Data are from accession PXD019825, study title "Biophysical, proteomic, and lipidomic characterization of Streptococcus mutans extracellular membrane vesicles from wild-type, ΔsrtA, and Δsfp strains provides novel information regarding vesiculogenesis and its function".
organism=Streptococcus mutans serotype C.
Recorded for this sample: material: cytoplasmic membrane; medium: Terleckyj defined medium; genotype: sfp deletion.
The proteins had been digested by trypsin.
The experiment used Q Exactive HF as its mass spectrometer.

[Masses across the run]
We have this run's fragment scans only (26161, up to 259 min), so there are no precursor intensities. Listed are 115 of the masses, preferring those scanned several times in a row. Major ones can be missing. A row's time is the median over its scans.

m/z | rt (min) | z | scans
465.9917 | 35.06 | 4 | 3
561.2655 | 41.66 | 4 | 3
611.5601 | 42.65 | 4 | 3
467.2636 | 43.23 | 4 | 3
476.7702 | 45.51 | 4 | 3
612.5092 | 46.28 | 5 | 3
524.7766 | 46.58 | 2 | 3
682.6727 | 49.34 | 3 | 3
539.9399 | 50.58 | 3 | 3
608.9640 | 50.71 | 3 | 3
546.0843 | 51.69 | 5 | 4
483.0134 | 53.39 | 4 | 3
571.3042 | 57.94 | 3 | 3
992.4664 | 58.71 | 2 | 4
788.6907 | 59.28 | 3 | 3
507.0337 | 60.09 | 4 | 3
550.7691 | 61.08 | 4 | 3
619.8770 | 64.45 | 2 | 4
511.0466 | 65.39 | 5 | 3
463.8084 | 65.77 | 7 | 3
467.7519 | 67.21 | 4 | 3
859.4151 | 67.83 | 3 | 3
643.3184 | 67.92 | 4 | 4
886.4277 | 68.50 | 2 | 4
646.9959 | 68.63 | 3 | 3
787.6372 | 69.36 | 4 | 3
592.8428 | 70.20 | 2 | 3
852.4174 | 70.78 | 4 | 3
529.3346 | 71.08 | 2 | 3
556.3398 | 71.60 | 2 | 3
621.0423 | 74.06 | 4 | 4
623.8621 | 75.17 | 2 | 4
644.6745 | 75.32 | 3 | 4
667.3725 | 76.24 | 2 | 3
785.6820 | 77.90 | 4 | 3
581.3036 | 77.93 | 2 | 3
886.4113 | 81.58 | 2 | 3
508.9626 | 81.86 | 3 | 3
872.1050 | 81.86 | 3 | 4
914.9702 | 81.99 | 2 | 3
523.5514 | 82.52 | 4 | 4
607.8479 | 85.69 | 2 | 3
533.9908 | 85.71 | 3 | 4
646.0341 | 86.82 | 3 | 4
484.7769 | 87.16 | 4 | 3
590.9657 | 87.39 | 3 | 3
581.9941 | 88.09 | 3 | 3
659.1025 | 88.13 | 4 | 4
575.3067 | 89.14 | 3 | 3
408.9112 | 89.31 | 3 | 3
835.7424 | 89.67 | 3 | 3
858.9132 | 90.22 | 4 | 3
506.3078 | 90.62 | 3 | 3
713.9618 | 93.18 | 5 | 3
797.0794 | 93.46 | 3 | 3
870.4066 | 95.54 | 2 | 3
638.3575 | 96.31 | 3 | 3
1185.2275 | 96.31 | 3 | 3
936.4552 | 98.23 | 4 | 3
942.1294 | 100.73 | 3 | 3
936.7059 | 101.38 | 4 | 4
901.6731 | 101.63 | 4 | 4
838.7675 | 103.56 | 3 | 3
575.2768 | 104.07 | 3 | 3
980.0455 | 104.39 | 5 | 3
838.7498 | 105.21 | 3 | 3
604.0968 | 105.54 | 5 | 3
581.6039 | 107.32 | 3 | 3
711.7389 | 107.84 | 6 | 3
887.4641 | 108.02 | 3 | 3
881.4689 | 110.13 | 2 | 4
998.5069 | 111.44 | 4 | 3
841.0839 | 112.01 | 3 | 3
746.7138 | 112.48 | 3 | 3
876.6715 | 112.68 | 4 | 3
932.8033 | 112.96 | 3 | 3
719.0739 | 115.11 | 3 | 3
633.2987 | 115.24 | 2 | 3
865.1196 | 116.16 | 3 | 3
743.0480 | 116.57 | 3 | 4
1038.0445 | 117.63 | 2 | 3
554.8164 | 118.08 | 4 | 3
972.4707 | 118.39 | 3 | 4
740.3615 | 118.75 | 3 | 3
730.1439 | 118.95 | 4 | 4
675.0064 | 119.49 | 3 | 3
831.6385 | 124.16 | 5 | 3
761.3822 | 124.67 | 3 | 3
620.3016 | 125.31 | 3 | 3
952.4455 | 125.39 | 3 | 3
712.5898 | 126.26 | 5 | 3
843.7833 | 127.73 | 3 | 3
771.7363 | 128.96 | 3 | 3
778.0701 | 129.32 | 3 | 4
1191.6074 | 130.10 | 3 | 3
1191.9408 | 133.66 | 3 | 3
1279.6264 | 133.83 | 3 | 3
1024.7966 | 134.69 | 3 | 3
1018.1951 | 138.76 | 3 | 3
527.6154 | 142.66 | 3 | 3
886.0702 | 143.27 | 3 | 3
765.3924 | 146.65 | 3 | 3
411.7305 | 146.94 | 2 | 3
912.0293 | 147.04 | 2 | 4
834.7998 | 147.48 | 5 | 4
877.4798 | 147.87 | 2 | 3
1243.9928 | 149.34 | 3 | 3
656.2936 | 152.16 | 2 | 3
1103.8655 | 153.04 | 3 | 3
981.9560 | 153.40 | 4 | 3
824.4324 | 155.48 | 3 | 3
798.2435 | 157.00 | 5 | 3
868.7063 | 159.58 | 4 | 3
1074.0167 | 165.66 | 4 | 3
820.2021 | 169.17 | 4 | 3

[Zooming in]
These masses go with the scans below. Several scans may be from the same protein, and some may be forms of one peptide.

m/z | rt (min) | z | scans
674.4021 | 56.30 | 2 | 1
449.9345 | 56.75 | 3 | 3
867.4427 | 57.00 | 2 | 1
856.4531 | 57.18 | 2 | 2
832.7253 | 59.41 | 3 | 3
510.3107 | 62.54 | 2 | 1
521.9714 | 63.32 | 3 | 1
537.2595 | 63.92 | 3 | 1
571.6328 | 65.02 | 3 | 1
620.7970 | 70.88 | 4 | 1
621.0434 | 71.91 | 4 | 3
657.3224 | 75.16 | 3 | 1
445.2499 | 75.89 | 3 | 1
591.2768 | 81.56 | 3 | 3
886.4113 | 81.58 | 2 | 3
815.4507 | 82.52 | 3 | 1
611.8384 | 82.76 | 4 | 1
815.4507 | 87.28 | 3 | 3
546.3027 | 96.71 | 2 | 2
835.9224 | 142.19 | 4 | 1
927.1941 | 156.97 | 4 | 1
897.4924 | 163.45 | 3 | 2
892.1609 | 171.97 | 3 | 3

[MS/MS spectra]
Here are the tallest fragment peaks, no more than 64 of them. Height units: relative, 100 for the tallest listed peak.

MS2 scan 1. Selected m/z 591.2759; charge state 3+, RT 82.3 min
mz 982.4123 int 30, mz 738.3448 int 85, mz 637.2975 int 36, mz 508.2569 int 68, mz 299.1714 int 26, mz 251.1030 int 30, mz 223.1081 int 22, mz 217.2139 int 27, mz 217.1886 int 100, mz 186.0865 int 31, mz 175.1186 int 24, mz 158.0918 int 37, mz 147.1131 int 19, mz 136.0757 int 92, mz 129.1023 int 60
Identified fragments: 175.12 y1+ +R | 508.26 y4+ +TMT | 637.30 y5+ +E | 738.34 y6+ +T | 982.41 y8+ +DE | 186.09 b2+ +NA | 299.17 b3+ +I | 158.09 a2+ | 223.11 int(SY-CO) | 251.10 int(SY) | 136.08 Y immonium
First choice: NAISYLQDETETMTR (confidence 99%)
From: Aldehyde-alcohol dehydrogenase (adhE, A0AAX1K2M4)

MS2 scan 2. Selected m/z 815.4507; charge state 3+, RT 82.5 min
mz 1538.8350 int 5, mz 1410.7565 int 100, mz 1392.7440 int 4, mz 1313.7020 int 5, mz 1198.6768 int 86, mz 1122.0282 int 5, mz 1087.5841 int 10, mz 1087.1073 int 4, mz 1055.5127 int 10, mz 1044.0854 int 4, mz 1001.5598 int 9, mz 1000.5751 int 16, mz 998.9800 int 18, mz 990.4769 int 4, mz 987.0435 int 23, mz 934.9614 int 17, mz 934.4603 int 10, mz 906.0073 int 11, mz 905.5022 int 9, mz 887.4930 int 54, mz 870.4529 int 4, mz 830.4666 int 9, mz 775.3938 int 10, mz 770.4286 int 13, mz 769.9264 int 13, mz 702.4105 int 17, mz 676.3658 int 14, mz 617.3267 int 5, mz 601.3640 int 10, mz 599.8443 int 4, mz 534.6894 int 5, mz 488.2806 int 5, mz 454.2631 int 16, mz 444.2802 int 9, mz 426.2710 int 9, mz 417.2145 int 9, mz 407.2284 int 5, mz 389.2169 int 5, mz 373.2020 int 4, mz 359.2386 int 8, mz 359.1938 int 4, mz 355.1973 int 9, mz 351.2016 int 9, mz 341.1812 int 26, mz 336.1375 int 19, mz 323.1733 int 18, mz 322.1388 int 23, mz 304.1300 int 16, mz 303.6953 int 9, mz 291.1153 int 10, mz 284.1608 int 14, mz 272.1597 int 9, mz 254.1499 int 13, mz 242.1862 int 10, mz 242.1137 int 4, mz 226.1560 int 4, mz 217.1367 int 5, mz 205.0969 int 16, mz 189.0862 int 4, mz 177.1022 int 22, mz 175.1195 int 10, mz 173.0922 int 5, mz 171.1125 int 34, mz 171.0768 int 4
Identified fragments: 175.12 y1+ +R | 359.24 y3+ +IA | 488.28 y4+ +E | 601.36 y5+ +I | 702.41 y6+ +T | 830.47 y7+ +Q | 887.49 y8+ +G | 1000.58 y9+ +L | 1198.68 y11+ +PT | 599.84 y11++ | 1313.70 y12+ +D | 1410.76 y13+ +P | 1538.84 y14+ +K | 769.93 y14++ | 905.50 y17++ +GTI | 987.04 y18++ +Y | 1087.11 y20++ +SI | 171.11 b2+ +VA | 272.16 b3+ +T | 359.19 b4+ +S | 407.23 y7-NH3++ | 870.45 y8-NH3+ | 1392.74 y13-H2O+ | 254.15 b3-H2O+ | 341.18 b4-H2O+ | 454.26 b5-H2O+ | 617.33 b6-H2O+ | 775.39 b8-H2O+ | 770.43 b15-H2O++ | 171.08 int(TS-H2O) | 173.09 int(AT) | 189.09 int(TS) | 226.16 int(KP) | 242.19 int(IK) | 304.13 int(YGT-H2O) | 322.14 int(YGT) | 906.01 y17++ isotope
First choice: VATSIYGTIKPDPTLGQTIEIAR (confidence 99%)
From: Aldehyde-alcohol dehydrogenase (adhE, A0AAX1K2M4)

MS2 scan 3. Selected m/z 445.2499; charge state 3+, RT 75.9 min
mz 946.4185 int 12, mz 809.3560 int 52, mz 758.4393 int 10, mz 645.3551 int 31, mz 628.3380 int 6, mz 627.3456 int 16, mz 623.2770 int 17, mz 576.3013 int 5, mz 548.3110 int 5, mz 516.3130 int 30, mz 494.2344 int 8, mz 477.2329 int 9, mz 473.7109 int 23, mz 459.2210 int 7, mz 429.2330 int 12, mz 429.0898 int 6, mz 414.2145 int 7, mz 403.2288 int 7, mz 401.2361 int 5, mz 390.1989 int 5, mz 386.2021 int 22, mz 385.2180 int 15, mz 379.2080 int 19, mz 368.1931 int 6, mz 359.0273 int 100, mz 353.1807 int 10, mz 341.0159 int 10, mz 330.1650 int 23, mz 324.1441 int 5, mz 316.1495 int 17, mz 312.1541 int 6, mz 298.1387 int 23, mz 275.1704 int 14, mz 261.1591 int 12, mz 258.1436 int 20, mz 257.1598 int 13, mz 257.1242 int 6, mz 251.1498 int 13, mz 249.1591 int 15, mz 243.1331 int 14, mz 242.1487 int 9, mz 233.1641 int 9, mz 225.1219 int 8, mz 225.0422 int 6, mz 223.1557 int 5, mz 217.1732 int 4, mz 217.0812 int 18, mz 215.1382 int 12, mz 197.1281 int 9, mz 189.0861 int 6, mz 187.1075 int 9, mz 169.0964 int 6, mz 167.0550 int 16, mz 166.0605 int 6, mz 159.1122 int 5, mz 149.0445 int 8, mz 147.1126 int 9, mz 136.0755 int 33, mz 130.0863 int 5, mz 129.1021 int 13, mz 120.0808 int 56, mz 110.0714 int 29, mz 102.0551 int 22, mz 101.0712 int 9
Identified fragments: 147.11 y1+ +K | 275.17 y2+ +Q | 403.23 y3+ +Q | 516.31 y4+ +L | 645.36 y5+ +E | 758.44 y6+ +L | 187.11 b2+ +VS | 316.15 b3+ +E | 429.23 b4+ +L | 576.30 b5+ +F | 129.10 y1-H2O+ | 130.09 y1-NH3+ | 257.16 y2-H2O+ | 258.14 y2-NH3+ | 385.22 y3-H2O+ | 386.20 y3-NH3+ | 627.35 y5-H2O+ | 169.10 b2-H2O+ | 298.14 b3-H2O+ | 159.11 a2+ | 401.24 a4+ | 312.15 int(SEL-H2O) | 330.17 int(SEL) | 390.20 int(ELF) | 477.23 int(SELF) | 101.07 Q immonium | 102.06 E immonium | 120.08 F immonium
First choice: VSELFLELQQK (confidence 99%)
From: Aldehyde-alcohol dehydrogenase (adhE, A0AAX1K2M4)
Likely interfering peptide: LYLHWEDFGR [z=3] - 379.21 y3+ | 494.23 y4+ | 623.28 y5+ | 809.36 y6+ | 946.42 y7+

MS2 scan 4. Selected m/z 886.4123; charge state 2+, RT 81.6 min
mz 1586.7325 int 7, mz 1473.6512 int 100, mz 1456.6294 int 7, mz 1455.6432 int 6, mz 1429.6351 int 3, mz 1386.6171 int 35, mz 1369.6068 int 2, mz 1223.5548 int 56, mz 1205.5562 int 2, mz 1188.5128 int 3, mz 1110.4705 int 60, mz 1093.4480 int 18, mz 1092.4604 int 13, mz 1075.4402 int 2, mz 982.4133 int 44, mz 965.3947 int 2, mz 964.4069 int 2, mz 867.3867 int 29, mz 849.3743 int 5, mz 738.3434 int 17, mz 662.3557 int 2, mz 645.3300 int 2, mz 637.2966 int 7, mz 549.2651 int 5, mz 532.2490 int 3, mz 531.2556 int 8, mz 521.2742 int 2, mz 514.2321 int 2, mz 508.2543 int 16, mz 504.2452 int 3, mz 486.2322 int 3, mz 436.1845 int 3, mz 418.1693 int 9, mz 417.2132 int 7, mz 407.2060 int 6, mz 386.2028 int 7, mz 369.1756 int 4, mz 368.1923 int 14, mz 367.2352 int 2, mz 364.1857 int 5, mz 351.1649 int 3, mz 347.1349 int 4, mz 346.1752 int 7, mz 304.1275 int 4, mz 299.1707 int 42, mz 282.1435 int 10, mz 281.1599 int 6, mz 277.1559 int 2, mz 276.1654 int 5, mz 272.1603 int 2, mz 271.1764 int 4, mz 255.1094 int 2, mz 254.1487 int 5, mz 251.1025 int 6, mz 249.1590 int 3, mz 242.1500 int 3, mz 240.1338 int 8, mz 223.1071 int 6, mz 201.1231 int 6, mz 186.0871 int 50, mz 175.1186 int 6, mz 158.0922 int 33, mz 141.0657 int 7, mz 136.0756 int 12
The same neutral mass as scan 1, in a different charge state. Recurring here: that scan's b2+, b3+, y1+, y4+, y5+, y6+ and y8+.
Identified fragments: 175.12 y1+ +R | 276.17 y2+ +T | 407.21 y3+ +M | 508.25 y4+ +T | 637.30 y5+ +E | 738.34 y6+ +T | 867.39 y7+ +E | 982.41 y8+ +D | 1110.47 y9+ +Q | 1223.55 y10+ +L | 1386.62 y11+ +Y | 1473.65 y12+ +S | 1586.73 y13+ +I | 186.09 b2+ +NA | 299.17 b3+ +I | 386.20 b4+ +S | 549.27 b5+ +Y | 662.36 b6+ +L | 849.37 y7-H2O+ | 964.41 y8-H2O+ | 965.39 y8-NH3+ | 1092.46 y9-H2O+ | 1093.45 y9-NH3+ | 1455.64 y12-H2O+ | 1456.63 y12-NH3+ | 281.16 b3-H2O+ | 282.14 b3-NH3+ | 368.19 b4-H2O+ | 369.18 b4-NH3+ | 531.26 b5-H2O+ | 158.09 a2+ | 271.18 a3+ | 521.27 a5+ | 201.12 int(IS) | 223.11 int(SY-CO) | 242.15 int(LQ) | 249.16 int(YL-CO) | 251.10 int(SY) | 254.15 int(AIS-H2O) | 272.16 int(AIS) | 277.16 int(YL) | 346.18 int(ISY-H2O) | 364.19 int(ISY) | 136.08 Y immonium
First choice: NAISYLQDETETMTR (confidence 99%)
From: Aldehyde-alcohol dehydrogenase (adhE, A0AAX1K2M4)

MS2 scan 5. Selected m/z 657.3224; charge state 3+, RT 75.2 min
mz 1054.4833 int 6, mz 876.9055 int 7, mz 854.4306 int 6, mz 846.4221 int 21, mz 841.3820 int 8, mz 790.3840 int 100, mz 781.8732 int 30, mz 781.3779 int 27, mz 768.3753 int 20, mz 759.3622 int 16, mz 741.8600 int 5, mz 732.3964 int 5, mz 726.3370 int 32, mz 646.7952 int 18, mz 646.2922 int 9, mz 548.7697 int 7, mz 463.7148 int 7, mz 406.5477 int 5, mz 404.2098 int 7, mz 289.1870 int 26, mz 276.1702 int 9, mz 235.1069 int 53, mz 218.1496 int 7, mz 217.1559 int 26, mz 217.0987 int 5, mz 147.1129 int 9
Identified fragments: 147.11 y1+ +K | 218.15 y2+ +A | 289.19 y3+ +A | 404.21 y4+ +D | 732.40 y8+ | 846.42 y10+ +GG | 741.86 y16++ | 790.38 y17++ +P | 854.43 y18++ +K | 841.38 b17++ | 876.91 b18++ +A | 781.38 y17-H2O++ | 781.87 y17-NH3++ | 235.11 a2+ | 276.17 int(FK)
First choice: DFKPDTVIAVGGGSALDAAK + a calcium ion in place of two protons (+37.947 Da) (site open) (confidence 40%); or none of these (confidence 60%)
From: Aldehyde-alcohol dehydrogenase (adhE, A0AAX1K2M4), if the peptide is right

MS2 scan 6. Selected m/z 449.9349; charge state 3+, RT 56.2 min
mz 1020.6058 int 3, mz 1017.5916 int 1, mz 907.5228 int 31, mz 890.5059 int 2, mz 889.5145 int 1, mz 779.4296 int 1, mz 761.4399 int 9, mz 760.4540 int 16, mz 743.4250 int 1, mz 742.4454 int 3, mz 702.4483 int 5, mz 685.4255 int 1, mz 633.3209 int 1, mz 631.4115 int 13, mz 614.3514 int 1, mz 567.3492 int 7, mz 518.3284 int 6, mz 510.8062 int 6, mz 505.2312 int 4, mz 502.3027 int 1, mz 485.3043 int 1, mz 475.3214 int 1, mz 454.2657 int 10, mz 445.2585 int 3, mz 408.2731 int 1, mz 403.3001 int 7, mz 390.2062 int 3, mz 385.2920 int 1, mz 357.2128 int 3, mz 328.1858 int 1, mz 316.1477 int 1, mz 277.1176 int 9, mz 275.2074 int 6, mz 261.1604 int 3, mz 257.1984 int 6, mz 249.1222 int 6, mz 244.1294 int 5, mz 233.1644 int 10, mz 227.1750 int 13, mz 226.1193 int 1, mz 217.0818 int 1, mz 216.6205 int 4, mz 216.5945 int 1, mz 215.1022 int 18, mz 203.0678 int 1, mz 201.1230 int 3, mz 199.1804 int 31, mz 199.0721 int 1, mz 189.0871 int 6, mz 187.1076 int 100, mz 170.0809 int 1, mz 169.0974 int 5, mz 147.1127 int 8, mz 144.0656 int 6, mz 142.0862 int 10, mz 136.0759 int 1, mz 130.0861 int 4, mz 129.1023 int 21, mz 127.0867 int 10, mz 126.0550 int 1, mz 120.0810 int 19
Identified fragments: 147.11 y1+ +K | 275.21 y2+ +K | 403.30 y3+ +K | 518.33 y4+ +D | 631.41 y5+ +L | 760.45 y6+ +E | 907.52 y7+ +F | 454.27 y7++ | 1020.61 y8+ +L | 510.81 y8++ | 567.35 y9++ +L | 215.10 b2+ +DV | 328.19 b3+ +L | 129.10 y1-H2O+ | 130.09 y1-NH3+ | 257.20 y2-H2O+ | 385.29 y3-H2O+ | 742.45 y6-H2O+ | 743.43 y6-NH3+ | 889.51 y7-H2O+ | 445.26 y7-H2O++ | 187.11 a2+ | 199.18 int(LL-CO) | 227.18 int(LL) | 233.16 int(LF-CO) | 244.13 int(DK) | 249.12 int(FE-CO) | 261.16 int(LF) | 277.12 int(FE) | 357.21 int(LDK) | 485.30 int(LDKK) | 505.23 int(FELD) | 120.08 F immonium
First choice: DVLLFELDKKK (confidence 99%)
From: Aldehyde-alcohol dehydrogenase (adhE, A0AAX1K2M4)

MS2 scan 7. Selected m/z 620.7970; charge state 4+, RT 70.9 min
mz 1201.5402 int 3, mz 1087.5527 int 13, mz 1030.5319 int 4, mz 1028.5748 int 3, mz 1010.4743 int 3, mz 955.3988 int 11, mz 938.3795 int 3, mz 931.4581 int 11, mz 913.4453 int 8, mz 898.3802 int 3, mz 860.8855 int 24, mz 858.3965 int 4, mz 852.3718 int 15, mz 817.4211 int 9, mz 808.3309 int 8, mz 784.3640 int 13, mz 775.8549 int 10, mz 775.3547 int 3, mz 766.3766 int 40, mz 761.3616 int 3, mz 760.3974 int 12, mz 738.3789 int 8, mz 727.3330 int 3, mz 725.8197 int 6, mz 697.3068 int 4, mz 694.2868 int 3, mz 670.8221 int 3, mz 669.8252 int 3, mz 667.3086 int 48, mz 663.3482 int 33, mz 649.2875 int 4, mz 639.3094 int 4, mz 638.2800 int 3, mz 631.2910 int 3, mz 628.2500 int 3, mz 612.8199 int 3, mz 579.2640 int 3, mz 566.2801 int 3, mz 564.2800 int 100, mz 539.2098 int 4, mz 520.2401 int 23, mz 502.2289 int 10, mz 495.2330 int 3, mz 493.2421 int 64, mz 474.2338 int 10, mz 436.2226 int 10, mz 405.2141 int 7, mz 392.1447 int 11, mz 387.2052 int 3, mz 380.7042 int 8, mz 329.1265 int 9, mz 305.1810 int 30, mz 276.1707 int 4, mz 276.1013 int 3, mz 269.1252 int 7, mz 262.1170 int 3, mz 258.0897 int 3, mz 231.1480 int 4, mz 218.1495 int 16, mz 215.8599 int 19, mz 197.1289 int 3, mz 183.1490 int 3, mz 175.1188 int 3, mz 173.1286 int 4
Identified fragments: 218.15 y2+ +AK | 305.18 y3+ +S | 436.22 y4+ +M | 493.24 y5+ +G | 564.28 y6+ +A | 663.35 y7+ +V | 760.40 y8+ +P | 380.70 y8++ | 817.42 y9+ +G | 931.46 y10+ +N | 1030.53 y11+ +V | 1087.55 y12+ +G | 669.83 y14++ +NH | 784.36 y16++ +ND | 276.17 b2+ +KF | 405.21 b3+ +E | 520.24 b4+ +D | 667.31 b5+ +F | 766.38 b6+ +V | 913.45 b7+ +F | 697.31 b11++ | 725.82 b12++ +G | 775.35 b13++ +V | 860.89 b15++ +NG | 775.85 y16-NH3++ | 387.21 b3-H2O+ | 502.23 b4-H2O+ | 649.29 b5-H2O+ | 852.37 b15-NH3++ | 639.31 a5+ | 738.38 a6+ | 197.13 int(PV) | 258.09 int(GMS-H2O) | 262.12 int(FN) | 269.13 int(NGP) | 276.10 int(GMS) | 392.14 int(FED) | 539.21 int(FEDF)
First choice: KFEDFVFNDNHGVNGPVAGMSAK (confidence 99%)
From: Aldehyde-alcohol dehydrogenase (adhE, A0AAX1K2M4)

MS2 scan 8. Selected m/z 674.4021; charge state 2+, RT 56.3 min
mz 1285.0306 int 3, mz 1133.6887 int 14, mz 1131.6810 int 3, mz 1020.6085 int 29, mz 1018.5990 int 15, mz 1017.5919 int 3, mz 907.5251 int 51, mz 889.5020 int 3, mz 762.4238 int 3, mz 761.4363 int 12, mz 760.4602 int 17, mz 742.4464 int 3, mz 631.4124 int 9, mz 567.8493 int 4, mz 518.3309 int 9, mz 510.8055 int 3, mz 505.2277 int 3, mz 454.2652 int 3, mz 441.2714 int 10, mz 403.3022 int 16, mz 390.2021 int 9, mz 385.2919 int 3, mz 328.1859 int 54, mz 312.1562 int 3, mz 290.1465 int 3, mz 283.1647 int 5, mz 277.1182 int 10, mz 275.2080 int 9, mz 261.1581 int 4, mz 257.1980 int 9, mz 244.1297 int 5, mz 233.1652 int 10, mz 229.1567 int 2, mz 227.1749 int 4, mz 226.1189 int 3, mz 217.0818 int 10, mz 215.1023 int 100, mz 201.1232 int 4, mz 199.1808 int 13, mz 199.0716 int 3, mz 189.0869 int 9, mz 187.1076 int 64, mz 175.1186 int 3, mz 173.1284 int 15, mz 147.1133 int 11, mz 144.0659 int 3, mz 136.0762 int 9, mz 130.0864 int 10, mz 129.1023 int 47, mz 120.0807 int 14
The same neutral mass as scan 6, at another charge and at about the same time. Shared peaks include that scan's y3+, y4+, y5+, y6+, y7+, y7++, y8+ and y8++.
Identified fragments: 147.11 y1+ +K | 275.21 y2+ +K | 403.30 y3+ +K | 518.33 y4+ +D | 631.41 y5+ +L | 760.46 y6+ +E | 907.53 y7+ +F | 454.27 y7++ | 1020.61 y8+ +L | 510.81 y8++ | 1133.69 y9+ +L | 215.10 b2+ +DV | 328.19 b3+ +L | 441.27 b4+ +L | 129.10 y1-H2O+ | 130.09 y1-NH3+ | 257.20 y2-H2O+ | 385.29 y3-H2O+ | 742.45 y6-H2O+ | 187.11 a2+ | 199.18 int(LL-CO) | 227.17 int(LL) | 233.17 int(LF-CO) | 244.13 int(DK) | 261.16 int(LF) | 277.12 int(FE) | 390.20 int(LFE) | 505.23 int(FELD) | 120.08 F immonium
First choice: DVLLFELDKKK (confidence 90%)
From: Aldehyde-alcohol dehydrogenase (adhE, A0AAX1K2M4)

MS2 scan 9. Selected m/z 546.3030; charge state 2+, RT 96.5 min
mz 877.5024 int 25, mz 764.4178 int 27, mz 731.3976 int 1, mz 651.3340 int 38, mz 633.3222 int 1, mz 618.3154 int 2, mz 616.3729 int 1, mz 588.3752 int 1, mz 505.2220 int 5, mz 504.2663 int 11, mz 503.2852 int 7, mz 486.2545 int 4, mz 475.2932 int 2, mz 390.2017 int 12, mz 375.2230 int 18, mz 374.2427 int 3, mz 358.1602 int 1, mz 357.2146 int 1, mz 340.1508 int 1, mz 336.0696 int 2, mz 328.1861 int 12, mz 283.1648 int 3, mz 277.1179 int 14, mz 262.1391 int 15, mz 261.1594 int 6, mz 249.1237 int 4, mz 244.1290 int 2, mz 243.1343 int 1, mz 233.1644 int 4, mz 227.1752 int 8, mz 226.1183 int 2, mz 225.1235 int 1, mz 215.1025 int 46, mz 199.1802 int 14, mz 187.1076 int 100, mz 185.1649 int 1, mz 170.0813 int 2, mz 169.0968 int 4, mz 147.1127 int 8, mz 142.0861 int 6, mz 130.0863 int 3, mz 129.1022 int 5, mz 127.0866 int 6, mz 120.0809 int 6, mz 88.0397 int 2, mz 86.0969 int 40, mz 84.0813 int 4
Compared with scan 6, this peptide measures about 256.19 Da lighter. The peaks in common include scan 6's b2+, b3+ and y1+. Shifted by that mass: scan 6's y4+ to 262.14 (y2+ here), y5+ to 375.22 (y3+ here), y6+ to 504.27 (y4+ here), y7+ to 651.33 (y5+ here), y8+ to 764.42 (y6+ here).
Identified fragments: 147.11 y1+ +K | 262.14 y2+ +D | 375.22 y3+ +L | 504.27 y4+ +E | 651.33 y5+ +F | 764.42 y6+ +L | 877.50 y7+ +L | 215.10 b2+ +DV | 328.19 b3+ +L | 129.10 y1-H2O+ | 130.09 y1-NH3+ | 244.13 y2-H2O+ | 357.21 y3-H2O+ | 486.25 y4-H2O+ | 633.32 y5-H2O+ | 88.04 a1+ | 187.11 a2+ | 199.18 int(LL-CO) | 225.12 int(EL-H2O) | 227.18 int(LL) | 233.16 int(LF-CO) | 243.13 int(EL) | 249.12 int(FE-CO) | 261.16 int(LF) | 277.12 int(FE) | 340.15 int(ELD-H2O) | 358.16 int(ELD) | 374.24 int(LLF) | 390.20 int(LFE) | 503.29 int(LLFE) | 84.08 K-NH3 immonium | 86.10 L/I immonium | 120.08 F immonium
First choice: DVLLFELDK (confidence 99%)
From: Aldehyde-alcohol dehydrogenase (adhE, A0AAX1K2M4)

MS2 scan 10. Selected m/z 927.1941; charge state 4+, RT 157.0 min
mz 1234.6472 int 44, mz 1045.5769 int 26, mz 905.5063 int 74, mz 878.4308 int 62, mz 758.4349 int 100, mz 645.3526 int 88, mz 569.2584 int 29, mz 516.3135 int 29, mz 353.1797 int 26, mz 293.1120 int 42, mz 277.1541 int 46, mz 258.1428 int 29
Compared with scan 3, this peptide measures about 2372.02 Da heavier. Shared peaks include scan 3's y4+, y5+ and y6+.
Identified fragments: 516.31 y4+ | 645.35 y5+ +E | 758.43 y6+ +L | 905.51 y7+ +F | 1234.65 y10+ +SEL | 277.15 b2+ +YI | 569.26 b4+ +YE | 258.14 y2-NH3+ | 293.11 int(YE)
First choice: YIYEYSLDQEADFLDSYEKVSELFLELQQK (confidence 60%); or none of these (confidence 40%)
From: Aldehyde-alcohol dehydrogenase (adhE, A0AAX1K2M4), if the peptide is right

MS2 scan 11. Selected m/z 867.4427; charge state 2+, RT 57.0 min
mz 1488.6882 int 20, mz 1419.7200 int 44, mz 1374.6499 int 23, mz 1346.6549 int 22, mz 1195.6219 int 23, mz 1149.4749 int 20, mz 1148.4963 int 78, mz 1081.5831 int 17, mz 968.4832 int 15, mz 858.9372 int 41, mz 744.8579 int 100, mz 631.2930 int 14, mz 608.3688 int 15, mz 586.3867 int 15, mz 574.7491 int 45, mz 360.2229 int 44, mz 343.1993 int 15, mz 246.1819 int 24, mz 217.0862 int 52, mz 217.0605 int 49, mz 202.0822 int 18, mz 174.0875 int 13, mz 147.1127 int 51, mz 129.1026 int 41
Identified fragments: 147.11 y1+ +K | 246.18 y2+ +V | 360.22 y3+ +N | 586.39 y5+ +LL | 968.48 y9+ | 1081.58 y10+ +L | 1195.62 y11+ +N | 1419.72 y13+ +SH | 202.08 b2+ +NS | 1148.50 b11+ | 574.75 b11++ | 631.29 b12++ +L | 1374.65 b13+ +L | 1488.69 b14+ +N | 744.86 b14++ | 129.10 y1-H2O+ | 343.20 y3-NH3+ | 174.09 a2+ | 1346.65 a13+ | 858.94 prec-NH3++
First choice: NSLSHNLSTGDLLNVK + a sodium ion in place of a proton (+21.982 Da) (site open) (confidence 90%)
From: Aldehyde-alcohol dehydrogenase (adhE, A0AAX1K2M4)

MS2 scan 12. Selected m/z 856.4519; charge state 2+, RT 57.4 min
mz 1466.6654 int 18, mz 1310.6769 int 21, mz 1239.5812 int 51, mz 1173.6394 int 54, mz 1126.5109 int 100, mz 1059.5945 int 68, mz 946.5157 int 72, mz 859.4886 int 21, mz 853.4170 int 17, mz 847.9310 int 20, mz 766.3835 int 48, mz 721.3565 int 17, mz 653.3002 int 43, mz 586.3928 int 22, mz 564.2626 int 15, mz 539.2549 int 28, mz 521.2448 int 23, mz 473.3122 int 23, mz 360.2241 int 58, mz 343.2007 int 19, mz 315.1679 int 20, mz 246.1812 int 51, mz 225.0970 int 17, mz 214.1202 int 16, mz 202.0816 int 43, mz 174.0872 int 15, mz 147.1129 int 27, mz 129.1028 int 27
Relative to scan 11, the neutral mass is about 21.98 Da lighter. Shared peaks include scan 11's b2+, y1+, y2+, y3+ and y5+. Shifted by that mass: that scan's b11+ to 1126.51, y9+ to 946.52, y10+ to 1059.59, y11+ to 1173.64.
Identified fragments: 147.11 y1+ +K | 246.18 y2+ +V | 360.22 y3+ +N | 473.31 y4+ +L | 586.39 y5+ +L | 859.49 y8+ +TGD | 946.52 y9+ +S | 1059.59 y10+ +L | 1173.64 y11+ +N | 202.08 b2+ +NS | 315.17 b3+ +L | 539.25 b5+ +SH | 653.30 b6+ +N | 766.38 b7+ +L | 853.42 b8+ +S | 1126.51 b11+ +TGD | 129.10 y1-H2O+ | 343.20 y3-NH3+ | 521.24 b5-H2O+ | 174.09 a2+ | 847.93 prec-NH3++ | 214.12 int(NV) | 225.10 int(SH)
First choice: NSLSHNLSTGDLLNVK (confidence 98%)
From: Aldehyde-alcohol dehydrogenase (adhE, A0AAX1K2M4)

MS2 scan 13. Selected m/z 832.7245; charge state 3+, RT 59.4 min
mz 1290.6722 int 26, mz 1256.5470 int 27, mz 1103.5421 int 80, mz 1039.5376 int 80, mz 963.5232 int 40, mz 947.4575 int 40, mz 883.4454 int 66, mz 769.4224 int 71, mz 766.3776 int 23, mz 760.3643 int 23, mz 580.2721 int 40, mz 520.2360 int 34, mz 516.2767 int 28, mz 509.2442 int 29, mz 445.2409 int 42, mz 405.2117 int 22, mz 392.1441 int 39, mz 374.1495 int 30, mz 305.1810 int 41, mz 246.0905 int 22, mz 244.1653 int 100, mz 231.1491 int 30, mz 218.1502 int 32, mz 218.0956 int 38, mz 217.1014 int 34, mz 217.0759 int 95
Against scan 7, this peptide measures about 15.99 Da heavier. The peaks in common include that scan's b3+, b4+, b6+, y2+ and y3+. Moved by the same mass: that scan's y5+ to 509.24, y6+ to 580.27, y10+ to 947.46, y12+ to 1103.54.
Identified fragments: 218.15 y2+ +AK | 305.18 y3+ +S | 509.24 y5+ +GM[+15.9949] | 580.27 y6+ +A | 947.46 y10+ | 1103.54 y12+ +GV | 405.21 b3+ +KFE | 520.24 b4+ +D | 766.38 b6+ +FV | 1256.55 b10+ | 218.10 y4-NH3++ | 445.24 y5-CH4SO+ | 516.28 y6-CH4SO+ | 769.42 y9-CH4SO+ | 392.14 int(FED)
First choice: KFEDFVFNDNHGVNGPVAGM[+15.9949]SAK (confidence 90%)
From: Aldehyde-alcohol dehydrogenase (adhE, A0AAX1K2M4)

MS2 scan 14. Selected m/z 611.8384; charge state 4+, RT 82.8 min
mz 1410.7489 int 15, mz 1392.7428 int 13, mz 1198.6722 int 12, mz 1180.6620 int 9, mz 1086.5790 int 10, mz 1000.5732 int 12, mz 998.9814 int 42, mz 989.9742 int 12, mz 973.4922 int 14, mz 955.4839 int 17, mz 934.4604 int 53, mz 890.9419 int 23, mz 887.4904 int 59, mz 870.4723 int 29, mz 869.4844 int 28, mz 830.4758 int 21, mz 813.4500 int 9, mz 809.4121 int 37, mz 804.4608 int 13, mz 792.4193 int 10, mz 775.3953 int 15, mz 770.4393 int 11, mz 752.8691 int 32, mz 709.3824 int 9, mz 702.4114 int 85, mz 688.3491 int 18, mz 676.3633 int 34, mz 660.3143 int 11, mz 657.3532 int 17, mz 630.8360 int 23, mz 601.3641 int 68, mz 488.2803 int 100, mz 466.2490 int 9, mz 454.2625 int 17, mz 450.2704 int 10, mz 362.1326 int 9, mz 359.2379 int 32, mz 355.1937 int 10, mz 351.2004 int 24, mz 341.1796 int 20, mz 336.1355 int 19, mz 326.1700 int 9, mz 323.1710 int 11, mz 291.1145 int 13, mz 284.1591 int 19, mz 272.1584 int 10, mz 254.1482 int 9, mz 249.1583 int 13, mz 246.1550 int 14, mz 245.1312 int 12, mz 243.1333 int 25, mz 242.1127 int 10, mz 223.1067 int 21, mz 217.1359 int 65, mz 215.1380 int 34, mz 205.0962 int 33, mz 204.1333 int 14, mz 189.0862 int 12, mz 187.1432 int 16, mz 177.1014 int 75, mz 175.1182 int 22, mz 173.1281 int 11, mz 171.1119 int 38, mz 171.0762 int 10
Same neutral mass as scan 2, at another charge and at about the same time. Shared peaks include scan 2's y4+, y5+, y6+, y7+, y8+, y9+, y11+ and y13+.
Identified fragments: 175.12 y1+ +R | 246.16 y2+ +A | 359.24 y3+ +I | 488.28 y4+ +E | 601.36 y5+ +I | 702.41 y6+ +T | 830.48 y7+ +Q | 887.49 y8+ +G | 1000.57 y9+ +L | 1198.67 y11+ +PT | 657.35 y12++ +D | 1410.75 y13+ +P | 171.11 b2+ +VA | 272.16 b3+ +T | 813.45 y7-NH3+ | 869.48 y8-H2O+ | 1180.66 y11-H2O+ | 1392.74 y13-H2O+ | 254.15 b3-H2O+ | 341.18 b4-H2O+ | 454.26 b5-H2O+ | 775.40 b8-H2O+ | 171.08 int(TS-H2O) | 187.14 int(TI-CO) | 189.09 int(TS) | 215.14 int(TI) | 243.13 int(IE)
First choice: VATSIYGTIKPDPTLGQTIEIAR (confidence 99%)
From: Aldehyde-alcohol dehydrogenase (adhE, A0AAX1K2M4)
Likely interfering peptide: GFMIESYLEDGRQDKPEVFGK [z=4] - 204.13 y2+ | 205.10 b2+ | 336.14 b3+ | 351.20 y3+ | 450.27 y4+ | 676.36 y6+ | 804.46 y7+

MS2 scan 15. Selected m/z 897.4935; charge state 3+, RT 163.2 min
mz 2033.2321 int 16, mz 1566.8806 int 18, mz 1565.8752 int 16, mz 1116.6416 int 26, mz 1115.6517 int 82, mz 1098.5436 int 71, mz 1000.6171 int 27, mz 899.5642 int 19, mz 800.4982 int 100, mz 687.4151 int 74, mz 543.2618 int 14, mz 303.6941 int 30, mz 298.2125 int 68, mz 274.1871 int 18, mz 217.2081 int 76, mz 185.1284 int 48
Identified fragments: 687.42 y6+ | 800.50 y7+ +L | 899.56 y8+ +V | 1000.62 y9+ +T | 1115.65 y10+ +D | 1565.88 y14+ | 185.13 b2+ +AI | 298.21 b3+ +I | 543.26 int(PGM[+15.9949]LQ) | 1566.88 y14+ isotope
First choice: AIIVADPGM[+15.9949]LQFGFVDTVLAQLSLR (confidence 90%)
From: Aldehyde-alcohol dehydrogenase (adhE, A0AAX1K2M4)

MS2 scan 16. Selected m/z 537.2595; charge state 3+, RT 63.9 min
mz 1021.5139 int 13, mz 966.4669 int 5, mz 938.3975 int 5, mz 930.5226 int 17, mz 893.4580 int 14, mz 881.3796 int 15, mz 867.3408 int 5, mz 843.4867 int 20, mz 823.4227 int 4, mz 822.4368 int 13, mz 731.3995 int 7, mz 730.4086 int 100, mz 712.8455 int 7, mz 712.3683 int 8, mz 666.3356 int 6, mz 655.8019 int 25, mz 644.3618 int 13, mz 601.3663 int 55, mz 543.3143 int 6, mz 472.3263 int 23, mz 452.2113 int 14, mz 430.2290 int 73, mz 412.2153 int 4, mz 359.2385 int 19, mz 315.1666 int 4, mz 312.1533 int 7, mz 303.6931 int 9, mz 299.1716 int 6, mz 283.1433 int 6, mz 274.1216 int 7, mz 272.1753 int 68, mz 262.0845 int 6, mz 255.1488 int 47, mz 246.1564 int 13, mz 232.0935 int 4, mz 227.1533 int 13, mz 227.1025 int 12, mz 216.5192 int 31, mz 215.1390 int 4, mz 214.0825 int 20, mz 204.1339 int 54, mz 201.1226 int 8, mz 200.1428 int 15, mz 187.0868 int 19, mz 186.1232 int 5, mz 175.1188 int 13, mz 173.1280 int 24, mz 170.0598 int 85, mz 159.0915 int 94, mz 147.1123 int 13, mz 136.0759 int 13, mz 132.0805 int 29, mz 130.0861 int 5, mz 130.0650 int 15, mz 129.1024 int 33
Identified fragments: no assignments
First choice: unassigned

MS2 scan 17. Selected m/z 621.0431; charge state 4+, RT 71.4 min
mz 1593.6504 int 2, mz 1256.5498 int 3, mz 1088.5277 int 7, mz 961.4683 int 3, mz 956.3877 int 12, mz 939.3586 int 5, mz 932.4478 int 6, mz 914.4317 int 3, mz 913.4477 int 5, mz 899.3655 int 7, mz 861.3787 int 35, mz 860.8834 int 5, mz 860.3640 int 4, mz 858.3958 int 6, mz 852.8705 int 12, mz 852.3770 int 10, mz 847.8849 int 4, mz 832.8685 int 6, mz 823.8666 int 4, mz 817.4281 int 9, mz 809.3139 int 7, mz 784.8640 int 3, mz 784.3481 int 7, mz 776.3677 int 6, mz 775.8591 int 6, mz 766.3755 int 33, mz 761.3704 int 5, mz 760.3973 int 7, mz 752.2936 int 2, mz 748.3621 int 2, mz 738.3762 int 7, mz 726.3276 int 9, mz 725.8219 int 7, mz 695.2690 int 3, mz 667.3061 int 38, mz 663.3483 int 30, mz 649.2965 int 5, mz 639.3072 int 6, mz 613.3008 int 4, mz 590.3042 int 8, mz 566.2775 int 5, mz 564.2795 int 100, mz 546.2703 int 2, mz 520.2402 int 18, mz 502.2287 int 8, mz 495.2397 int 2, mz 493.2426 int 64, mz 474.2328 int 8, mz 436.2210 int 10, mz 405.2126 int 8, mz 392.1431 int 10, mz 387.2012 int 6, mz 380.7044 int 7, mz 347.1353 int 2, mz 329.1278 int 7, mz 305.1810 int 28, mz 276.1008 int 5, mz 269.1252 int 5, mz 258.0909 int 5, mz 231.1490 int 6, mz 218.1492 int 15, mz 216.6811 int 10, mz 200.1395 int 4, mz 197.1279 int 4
Compared with scan 7, this peptide measures about 0.98 Da heavier. Recurring here: that scan's y3+, y4+, y5+, y6+, y7+, y8+, y8++ and y9+. Moved by the same mass, divided by the ion's charge: scan 7's b15++ to 861.38, y10+ to 932.45, y12+ to 1088.53, y16++ to 784.86.
Identified fragments: 218.15 y2+ +AK | 305.18 y3+ +S | 436.22 y4+ +M | 493.24 y5+ +G | 564.28 y6+ +A | 663.35 y7+ +V | 760.40 y8+ +P | 380.70 y8++ | 817.43 y9+ +G | 932.45 y10+ +N[+0.9840] | 1088.53 y12+ +GV | 613.30 y13++ +H | 784.86 y16++ +NDN | 858.40 y17++ +F | 405.21 b3+ +KFE | 520.24 b4+ +D | 667.31 b5+ +F | 766.38 b6+ +V | 913.45 b7+ +F | 1256.55 b10+ +NDN | 725.82 b12++ +HG | 832.87 b14++ +VN[+0.9840] | 861.38 b15++ +G | 726.33 b20+++ | 200.14 y2-H2O+ | 546.27 y6-H2O+ | 914.43 y10-H2O+ | 775.86 y16-H2O++ | 387.20 b3-H2O+ | 502.23 b4-H2O+ | 649.30 b5-H2O+ | 748.36 b6-H2O+ | 823.87 b14-H2O++ | 852.38 b15-H2O++ | 852.87 b15-NH3++ | 639.31 a5+ | 738.38 a6+ | 197.13 int(PV) | 258.09 int(GMS-H2O) | 276.10 int(GMS) | 347.14 int(AGMS) | 392.14 int(FED) | 776.37 y16-H2O++ isotope
First choice: KFEDFVFNDNHGVN[+0.9840]GPVAGMSAK (confidence 98%)
From: Aldehyde-alcohol dehydrogenase (adhE, A0AAX1K2M4)

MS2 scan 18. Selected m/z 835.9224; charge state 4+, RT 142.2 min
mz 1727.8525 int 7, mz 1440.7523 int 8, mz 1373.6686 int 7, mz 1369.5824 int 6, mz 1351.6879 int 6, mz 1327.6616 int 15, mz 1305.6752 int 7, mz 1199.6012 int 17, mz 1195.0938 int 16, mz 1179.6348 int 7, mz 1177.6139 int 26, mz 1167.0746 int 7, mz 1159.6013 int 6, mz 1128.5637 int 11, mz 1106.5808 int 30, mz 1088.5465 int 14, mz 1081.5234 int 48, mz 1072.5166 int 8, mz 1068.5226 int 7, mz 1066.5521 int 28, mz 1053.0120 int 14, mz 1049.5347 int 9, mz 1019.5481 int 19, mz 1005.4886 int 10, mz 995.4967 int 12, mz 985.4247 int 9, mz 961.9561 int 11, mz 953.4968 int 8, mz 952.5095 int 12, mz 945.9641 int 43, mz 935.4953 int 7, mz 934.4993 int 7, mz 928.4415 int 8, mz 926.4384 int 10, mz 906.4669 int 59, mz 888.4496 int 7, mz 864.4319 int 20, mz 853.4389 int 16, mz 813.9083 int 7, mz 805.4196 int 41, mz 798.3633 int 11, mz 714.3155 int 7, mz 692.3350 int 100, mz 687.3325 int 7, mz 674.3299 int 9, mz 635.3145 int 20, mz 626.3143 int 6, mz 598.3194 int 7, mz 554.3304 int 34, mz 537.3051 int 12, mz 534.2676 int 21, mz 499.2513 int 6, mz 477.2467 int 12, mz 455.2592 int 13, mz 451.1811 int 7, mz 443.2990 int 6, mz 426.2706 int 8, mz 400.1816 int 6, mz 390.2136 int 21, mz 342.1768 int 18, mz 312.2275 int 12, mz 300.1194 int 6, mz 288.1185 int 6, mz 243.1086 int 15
Identified fragments: 390.21 y3+ +WGK | 477.25 y4+ +S | 534.27 y5+ +G | 635.31 y6+ +T | 692.34 y7+ +G | 805.42 y8+ +L | 906.47 y9+ +T | 1019.55 y10+ +L | 1106.58 y11+ +S | 1177.61 y12+ +A | 1305.68 y13+ +Q | 813.91 y16++ +D[+21.9819]AL | 1727.85 y17+ +T | 864.43 y17++ | 945.96 y18++ +Y | 995.50 y19++ +V | 1053.01 y20++ +D | 1081.52 y21++ +G | 1195.09 y24++ +GGI | 312.23 b3+ +VLV | 426.27 b4+ +N | 554.33 b5+ +Q | 853.44 b8+ +PDS | 952.51 b9+ +V | 1066.55 b11+ +GG | 1179.63 b12+ +I | 1351.69 b14+ +GD | 674.33 y7-H2O+ | 888.45 y9-H2O+ | 1159.60 y12-H2O+ | 1072.52 y21-H2O++ | 537.31 b5-NH3+ | 934.50 b9-H2O+ | 1049.53 b11-NH3+ | 243.11 int(NQ) | 300.12 int(PDS) | 342.18 int(VNQ) | 455.26 int(LVNQ) | 935.50 b9-H2O+ isotope
First choice: VLVNQPDSVGGIGDVYTDALQASLTLGTGSWGK + a sodium ion in place of a proton (+21.982 Da) (site open) (confidence 90%)
From: Aldehyde-alcohol dehydrogenase (adhE, A0AAX1K2M4)

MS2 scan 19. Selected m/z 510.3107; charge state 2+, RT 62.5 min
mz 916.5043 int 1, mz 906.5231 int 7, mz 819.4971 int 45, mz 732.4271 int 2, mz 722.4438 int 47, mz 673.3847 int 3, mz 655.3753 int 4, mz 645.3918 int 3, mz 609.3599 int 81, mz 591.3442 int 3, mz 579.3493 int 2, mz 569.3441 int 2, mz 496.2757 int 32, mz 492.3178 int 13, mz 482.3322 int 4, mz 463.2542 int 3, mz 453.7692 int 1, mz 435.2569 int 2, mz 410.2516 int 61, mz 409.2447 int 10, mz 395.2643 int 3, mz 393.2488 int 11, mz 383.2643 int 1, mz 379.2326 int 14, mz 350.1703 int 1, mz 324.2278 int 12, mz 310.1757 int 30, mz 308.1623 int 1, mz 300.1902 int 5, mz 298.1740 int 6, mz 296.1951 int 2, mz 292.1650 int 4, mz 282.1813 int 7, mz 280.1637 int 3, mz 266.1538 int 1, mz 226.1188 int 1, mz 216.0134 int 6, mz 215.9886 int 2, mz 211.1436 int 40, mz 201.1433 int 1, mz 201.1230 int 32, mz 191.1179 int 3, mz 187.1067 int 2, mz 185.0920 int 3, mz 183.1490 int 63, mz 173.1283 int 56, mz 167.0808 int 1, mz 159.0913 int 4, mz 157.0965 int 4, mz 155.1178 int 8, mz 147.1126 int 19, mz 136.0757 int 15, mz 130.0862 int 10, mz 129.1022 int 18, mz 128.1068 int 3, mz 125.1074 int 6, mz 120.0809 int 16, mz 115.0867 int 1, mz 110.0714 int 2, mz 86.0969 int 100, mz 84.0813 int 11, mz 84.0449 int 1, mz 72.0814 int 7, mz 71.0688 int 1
Identified fragments: 147.11 y1+ +K | 310.18 y2+ +Y | 409.24 y3+ +V | 496.28 y4+ +S | 609.36 y5+ +L | 722.44 y6+ +L | 819.50 y7+ +P | 410.25 y7++ | 906.52 y8+ +S | 453.77 y8++ | 201.12 b2+ +LS | 298.17 b3+ +P | 129.10 y1-H2O+ | 130.09 y1-NH3+ | 292.17 y2-H2O+ | 591.34 y5-H2O+ | 280.16 b3-H2O+ | 393.25 b4-H2O+ | 173.13 a2+ | 157.10 int(SP-CO) | 167.08 int(SP-H2O) | 183.15 int(PL-CO) | 185.09 int(SP) | 187.11 int(SV) | 211.14 int(PL) | 282.18 int(LSV-H2O) | 300.19 int(LSV) | 324.23 int(PLL) | 350.17 int(SVY) | 463.25 int(LSVY) | 72.08 V immonium | 84.08 K-NH3 immonium | 86.10 L/I immonium | 136.08 Y immonium
First choice: LSPLLSVYK (confidence 99%)
From: Aldehyde-alcohol dehydrogenase (adhE, A0AAX1K2M4)

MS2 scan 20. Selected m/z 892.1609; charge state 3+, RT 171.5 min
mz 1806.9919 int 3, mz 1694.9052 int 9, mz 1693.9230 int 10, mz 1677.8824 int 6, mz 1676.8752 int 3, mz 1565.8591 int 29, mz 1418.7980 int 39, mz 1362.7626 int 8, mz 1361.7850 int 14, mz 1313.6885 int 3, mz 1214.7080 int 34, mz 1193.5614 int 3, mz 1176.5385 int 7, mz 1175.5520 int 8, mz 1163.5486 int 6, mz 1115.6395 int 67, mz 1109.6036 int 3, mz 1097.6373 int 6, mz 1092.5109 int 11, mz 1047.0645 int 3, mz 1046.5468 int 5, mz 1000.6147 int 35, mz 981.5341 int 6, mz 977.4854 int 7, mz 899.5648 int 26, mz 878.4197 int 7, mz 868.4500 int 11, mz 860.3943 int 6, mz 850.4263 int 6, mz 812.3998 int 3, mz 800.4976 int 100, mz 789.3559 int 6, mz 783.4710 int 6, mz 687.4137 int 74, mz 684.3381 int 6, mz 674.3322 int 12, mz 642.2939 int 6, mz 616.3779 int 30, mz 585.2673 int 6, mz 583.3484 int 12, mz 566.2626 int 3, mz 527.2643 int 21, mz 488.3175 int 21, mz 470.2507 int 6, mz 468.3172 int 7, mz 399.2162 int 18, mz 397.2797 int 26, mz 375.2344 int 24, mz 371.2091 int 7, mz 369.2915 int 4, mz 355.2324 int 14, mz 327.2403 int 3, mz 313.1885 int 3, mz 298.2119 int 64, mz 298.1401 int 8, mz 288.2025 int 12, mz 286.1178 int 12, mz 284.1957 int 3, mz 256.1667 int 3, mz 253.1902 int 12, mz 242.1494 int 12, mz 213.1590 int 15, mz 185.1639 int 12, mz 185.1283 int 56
Relative to scan 15, this peptide measures about 16.00 Da lighter. The peaks in common include that scan's b2+, b3+, y6+, y7+, y8+, y9+, y10+ and y14+.
Identified fragments: 288.20 y2+ +LR | 375.23 y3+ +S | 488.32 y4+ +L | 616.38 y5+ +Q | 687.41 y6+ +A | 800.50 y7+ +L | 899.56 y8+ +V | 1000.61 y9+ +T | 1115.64 y10+ +D | 1214.71 y11+ +V | 1361.79 y12+ +F | 1418.80 y13+ +G | 1565.86 y14+ +F | 1693.92 y15+ +Q | 1806.99 y16+ +L | 185.13 b2+ +AI | 298.21 b3+ +I | 397.28 b4+ +V | 468.32 b5+ +A | 583.35 b6+ +D | 868.45 b9+ +PGM | 981.53 b10+ +L | 1109.60 b11+ +Q | 1313.69 b13+ +FG | 783.47 y7-NH3+ | 1097.64 y10-H2O+ | 185.16 int(IV-CO) | 213.16 int(IV) | 242.15 int(LQ) | 284.20 int(IVA) | 313.19 int(LAQ) | 527.26 int(PGMLQ) | 674.33 int(PGMLQF)
First choice: AIIVADPGMLQFGFVDTVLAQLSLR (confidence 99%)
From: Aldehyde-alcohol dehydrogenase (adhE, A0AAX1K2M4)

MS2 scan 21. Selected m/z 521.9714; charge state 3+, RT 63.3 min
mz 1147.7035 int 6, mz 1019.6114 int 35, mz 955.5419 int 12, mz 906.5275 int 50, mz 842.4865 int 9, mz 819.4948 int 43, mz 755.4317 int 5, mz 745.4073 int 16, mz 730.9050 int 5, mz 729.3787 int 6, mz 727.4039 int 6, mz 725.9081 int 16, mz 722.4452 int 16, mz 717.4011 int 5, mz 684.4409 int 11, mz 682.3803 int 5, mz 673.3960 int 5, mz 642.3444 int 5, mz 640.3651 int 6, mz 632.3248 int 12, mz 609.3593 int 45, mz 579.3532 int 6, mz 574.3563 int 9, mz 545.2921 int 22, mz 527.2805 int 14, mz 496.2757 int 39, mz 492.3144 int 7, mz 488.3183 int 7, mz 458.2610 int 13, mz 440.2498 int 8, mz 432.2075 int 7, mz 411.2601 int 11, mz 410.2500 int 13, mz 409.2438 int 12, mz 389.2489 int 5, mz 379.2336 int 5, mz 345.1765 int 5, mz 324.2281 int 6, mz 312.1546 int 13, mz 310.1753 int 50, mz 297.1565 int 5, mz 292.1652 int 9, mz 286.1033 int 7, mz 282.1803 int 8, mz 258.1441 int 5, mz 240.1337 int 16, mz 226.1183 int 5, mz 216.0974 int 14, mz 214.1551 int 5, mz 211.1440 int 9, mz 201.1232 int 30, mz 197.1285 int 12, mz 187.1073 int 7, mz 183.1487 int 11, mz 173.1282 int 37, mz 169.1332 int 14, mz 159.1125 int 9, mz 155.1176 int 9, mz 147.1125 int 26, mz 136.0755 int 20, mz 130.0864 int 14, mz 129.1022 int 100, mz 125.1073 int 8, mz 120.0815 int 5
Against scan 19, the neutral mass is about 544.29 Da heavier. The peaks in common include that scan's y2+, y3+, y4+, y5+, y6+, y7+, y7++ and y8+. Shifted by that mass, divided by the ion's charge: scan 19's y8++ to 725.91 (y13++ here).
Identified fragments: 147.11 y1+ +K | 310.18 y2+ +Y | 409.24 y3+ +V | 496.28 y4+ +S | 609.36 y5+ +L | 722.45 y6+ +L | 819.49 y7+ +P | 410.25 y7++ | 906.53 y8+ +S | 1019.61 y9+ +L | 1147.70 y10+ +K | 574.36 y10++ | 725.91 y13++ +SSE | 201.12 b2+ +LS | 545.29 b5+ +SEK | 745.41 b7+ +LS | 955.54 b9+ +PL | 129.10 y1-H2O+ | 130.09 y1-NH3+ | 292.17 y2-H2O+ | 717.40 y13-NH3++ | 527.28 b5-H2O+ | 640.37 b6-H2O+ | 727.40 b7-H2O+ | 173.13 a2+ | 159.11 int(SV-CO) | 183.15 int(PL-CO) | 187.11 int(SV) | 211.14 int(PL) | 240.13 int(EK-H2O) | 258.14 int(EK) | 324.23 int(PLL) | 345.18 int(SEK) | 411.26 int(LSPL) | 432.21 int(SSEK) | 458.26 int(SEKL) | 136.08 Y immonium
First choice: LSSEKLSPLLSVYK (confidence 99%)
From: Aldehyde-alcohol dehydrogenase (adhE, A0AAX1K2M4)

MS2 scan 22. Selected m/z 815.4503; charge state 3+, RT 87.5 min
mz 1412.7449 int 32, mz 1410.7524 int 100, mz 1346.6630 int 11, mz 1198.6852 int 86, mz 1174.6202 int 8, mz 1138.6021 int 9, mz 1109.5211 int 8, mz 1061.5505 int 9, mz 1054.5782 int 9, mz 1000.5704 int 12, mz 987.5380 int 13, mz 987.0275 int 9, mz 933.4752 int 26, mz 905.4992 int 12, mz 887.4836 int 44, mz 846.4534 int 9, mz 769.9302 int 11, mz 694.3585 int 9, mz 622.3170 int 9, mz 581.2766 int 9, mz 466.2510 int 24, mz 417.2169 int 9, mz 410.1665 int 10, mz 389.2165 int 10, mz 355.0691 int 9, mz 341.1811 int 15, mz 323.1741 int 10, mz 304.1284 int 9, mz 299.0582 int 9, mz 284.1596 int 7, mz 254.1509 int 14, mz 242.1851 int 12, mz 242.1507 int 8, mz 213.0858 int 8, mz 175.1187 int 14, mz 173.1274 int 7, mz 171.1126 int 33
Same precursor as scan 2, but 5 min later. The peaks in common include that scan's y1+, y8+, y9+, y11+, y13+, y14++, y17++ and y18++.
Identified fragments: 175.12 y1+ +R | 887.48 y8+ | 1000.57 y9+ +L | 1198.69 y11+ +PT | 1410.75 y13+ +PD | 769.93 y14++ +K | 905.50 y17++ +GTI | 987.03 y18++ +Y | 171.11 b2+ +VA | 254.15 b3-H2O+ | 341.18 b4-H2O+ | 213.09 int(PD) | 242.19 int(IK) | 987.54 y18++ isotope
First choice: VATSIYGTIKPDPTLGQTIEIAR (confidence 90%)
From: Aldehyde-alcohol dehydrogenase (adhE, A0AAX1K2M4)

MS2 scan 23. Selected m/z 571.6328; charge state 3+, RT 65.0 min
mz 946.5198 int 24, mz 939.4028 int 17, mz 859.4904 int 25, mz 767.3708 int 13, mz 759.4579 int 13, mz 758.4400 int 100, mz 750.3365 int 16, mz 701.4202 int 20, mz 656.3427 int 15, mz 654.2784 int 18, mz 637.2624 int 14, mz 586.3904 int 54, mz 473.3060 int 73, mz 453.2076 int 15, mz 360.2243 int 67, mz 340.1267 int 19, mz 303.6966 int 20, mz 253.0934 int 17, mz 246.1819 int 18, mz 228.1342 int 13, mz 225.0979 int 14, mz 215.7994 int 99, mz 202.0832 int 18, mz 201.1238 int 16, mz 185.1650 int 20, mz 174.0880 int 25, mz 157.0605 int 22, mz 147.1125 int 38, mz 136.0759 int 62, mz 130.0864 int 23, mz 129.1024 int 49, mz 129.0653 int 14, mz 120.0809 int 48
Against scan 12, this peptide measures about 0.99 Da heavier. Recurring here: that scan's b2+, y1+, y2+, y3+, y4+, y5+, y8+ and y9+. Shifted by that mass: scan 12's b6+ to 654.28, b7+ to 767.37.
Identified fragments: 147.11 y1+ +K | 246.18 y2+ +V | 360.22 y3+ +N | 473.31 y4+ +L | 586.39 y5+ +L | 701.42 y6+ +D | 758.44 y7+ +G | 859.49 y8+ +T | 946.52 y9+ +S | 656.34 y12++ +HN[+0.9840]L | 202.08 b2+ +NS | 654.28 b6+ | 767.37 b7+ +L | 129.10 y1-H2O+ | 130.09 y1-NH3+ | 637.26 b6-NH3+ | 750.34 b7-NH3+ | 174.09 a2+ | 201.12 int(SL) | 225.10 int(SH) | 228.13 int(LN) | 253.09 int(HN[+0.9840]) | 340.13 int(SHN[+0.9840]) | 453.21 int(LSHN[+0.9840])
First choice: NSLSHN[+0.9840]LSTGDLLNVK (confidence 90%)
From: Aldehyde-alcohol dehydrogenase (adhE, A0AAX1K2M4)

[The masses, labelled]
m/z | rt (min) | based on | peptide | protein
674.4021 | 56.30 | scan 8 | DVLLFELDKKK | adhE
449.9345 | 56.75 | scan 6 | DVLLFELDKKK | adhE
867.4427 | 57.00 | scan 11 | NSLSHNLSTGDLLNVK + a sodium ion in place of a proton (+21.982 Da) (site open) | adhE
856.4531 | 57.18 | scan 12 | NSLSHNLSTGDLLNVK | adhE
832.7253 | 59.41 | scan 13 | KFEDFVFNDNHGVNGPVAGM[+15.9949]SAK | adhE
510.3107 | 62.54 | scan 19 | LSPLLSVYK | adhE
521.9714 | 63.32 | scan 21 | LSSEKLSPLLSVYK | adhE
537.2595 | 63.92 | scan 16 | unknown | -
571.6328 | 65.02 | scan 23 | NSLSHN[+0.9840]LSTGDLLNVK | adhE
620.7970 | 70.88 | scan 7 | KFEDFVFNDNHGVNGPVAGMSAK | adhE
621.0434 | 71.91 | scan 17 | KFEDFVFNDNHGVN[+0.9840]GPVAGMSAK | adhE
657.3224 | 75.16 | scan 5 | DFKPDTVIAVGGGSALDAAK, carrying a calcium ion in place of two protons (+37.947 Da) at an undetermined site (only a guess) | adhE, if the peptide is right
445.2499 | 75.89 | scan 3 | VSELFLELQQK | adhE
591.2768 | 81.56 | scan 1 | NAISYLQDETETMTR | adhE
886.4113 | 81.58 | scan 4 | NAISYLQDETETMTR | adhE
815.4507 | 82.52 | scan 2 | VATSIYGTIKPDPTLGQTIEIAR | adhE
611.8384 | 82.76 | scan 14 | VATSIYGTIKPDPTLGQTIEIAR | adhE
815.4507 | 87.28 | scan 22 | VATSIYGTIKPDPTLGQTIEIAR | adhE
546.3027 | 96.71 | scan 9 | DVLLFELDK | adhE
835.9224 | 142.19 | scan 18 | VLVNQPDSVGGIGDVYTDALQASLTLGTGSWGK with a sodium ion in place of a proton (+21.982 Da); the site is not settled | adhE
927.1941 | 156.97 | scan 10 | YIYEYSLDQEADFLDSYEKVSELFLELQQK (uncertain) | adhE, if the peptide is right
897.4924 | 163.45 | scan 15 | AIIVADPGM[+15.9949]LQFGFVDTVLAQLSLR | adhE
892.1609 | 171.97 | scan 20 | AIIVADPGMLQFGFVDTVLAQLSLR | adhE

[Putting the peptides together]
- Scans 1, 2, 3, 4, 6, 7, 8, 9, 11, 12, 13, 14, 15, 17, 18, 19, 20, 21, 22 and 23: 11 peptides of Aldehyde-alcohol dehydrogenase (adhE, A0AAX1K2M4). These scans cover residues 292-314, 329-339, 344-357, 405-453, 476-515, 519-541 and 587-597 of its 889 residues. Scans 5 and 10 may belong here too.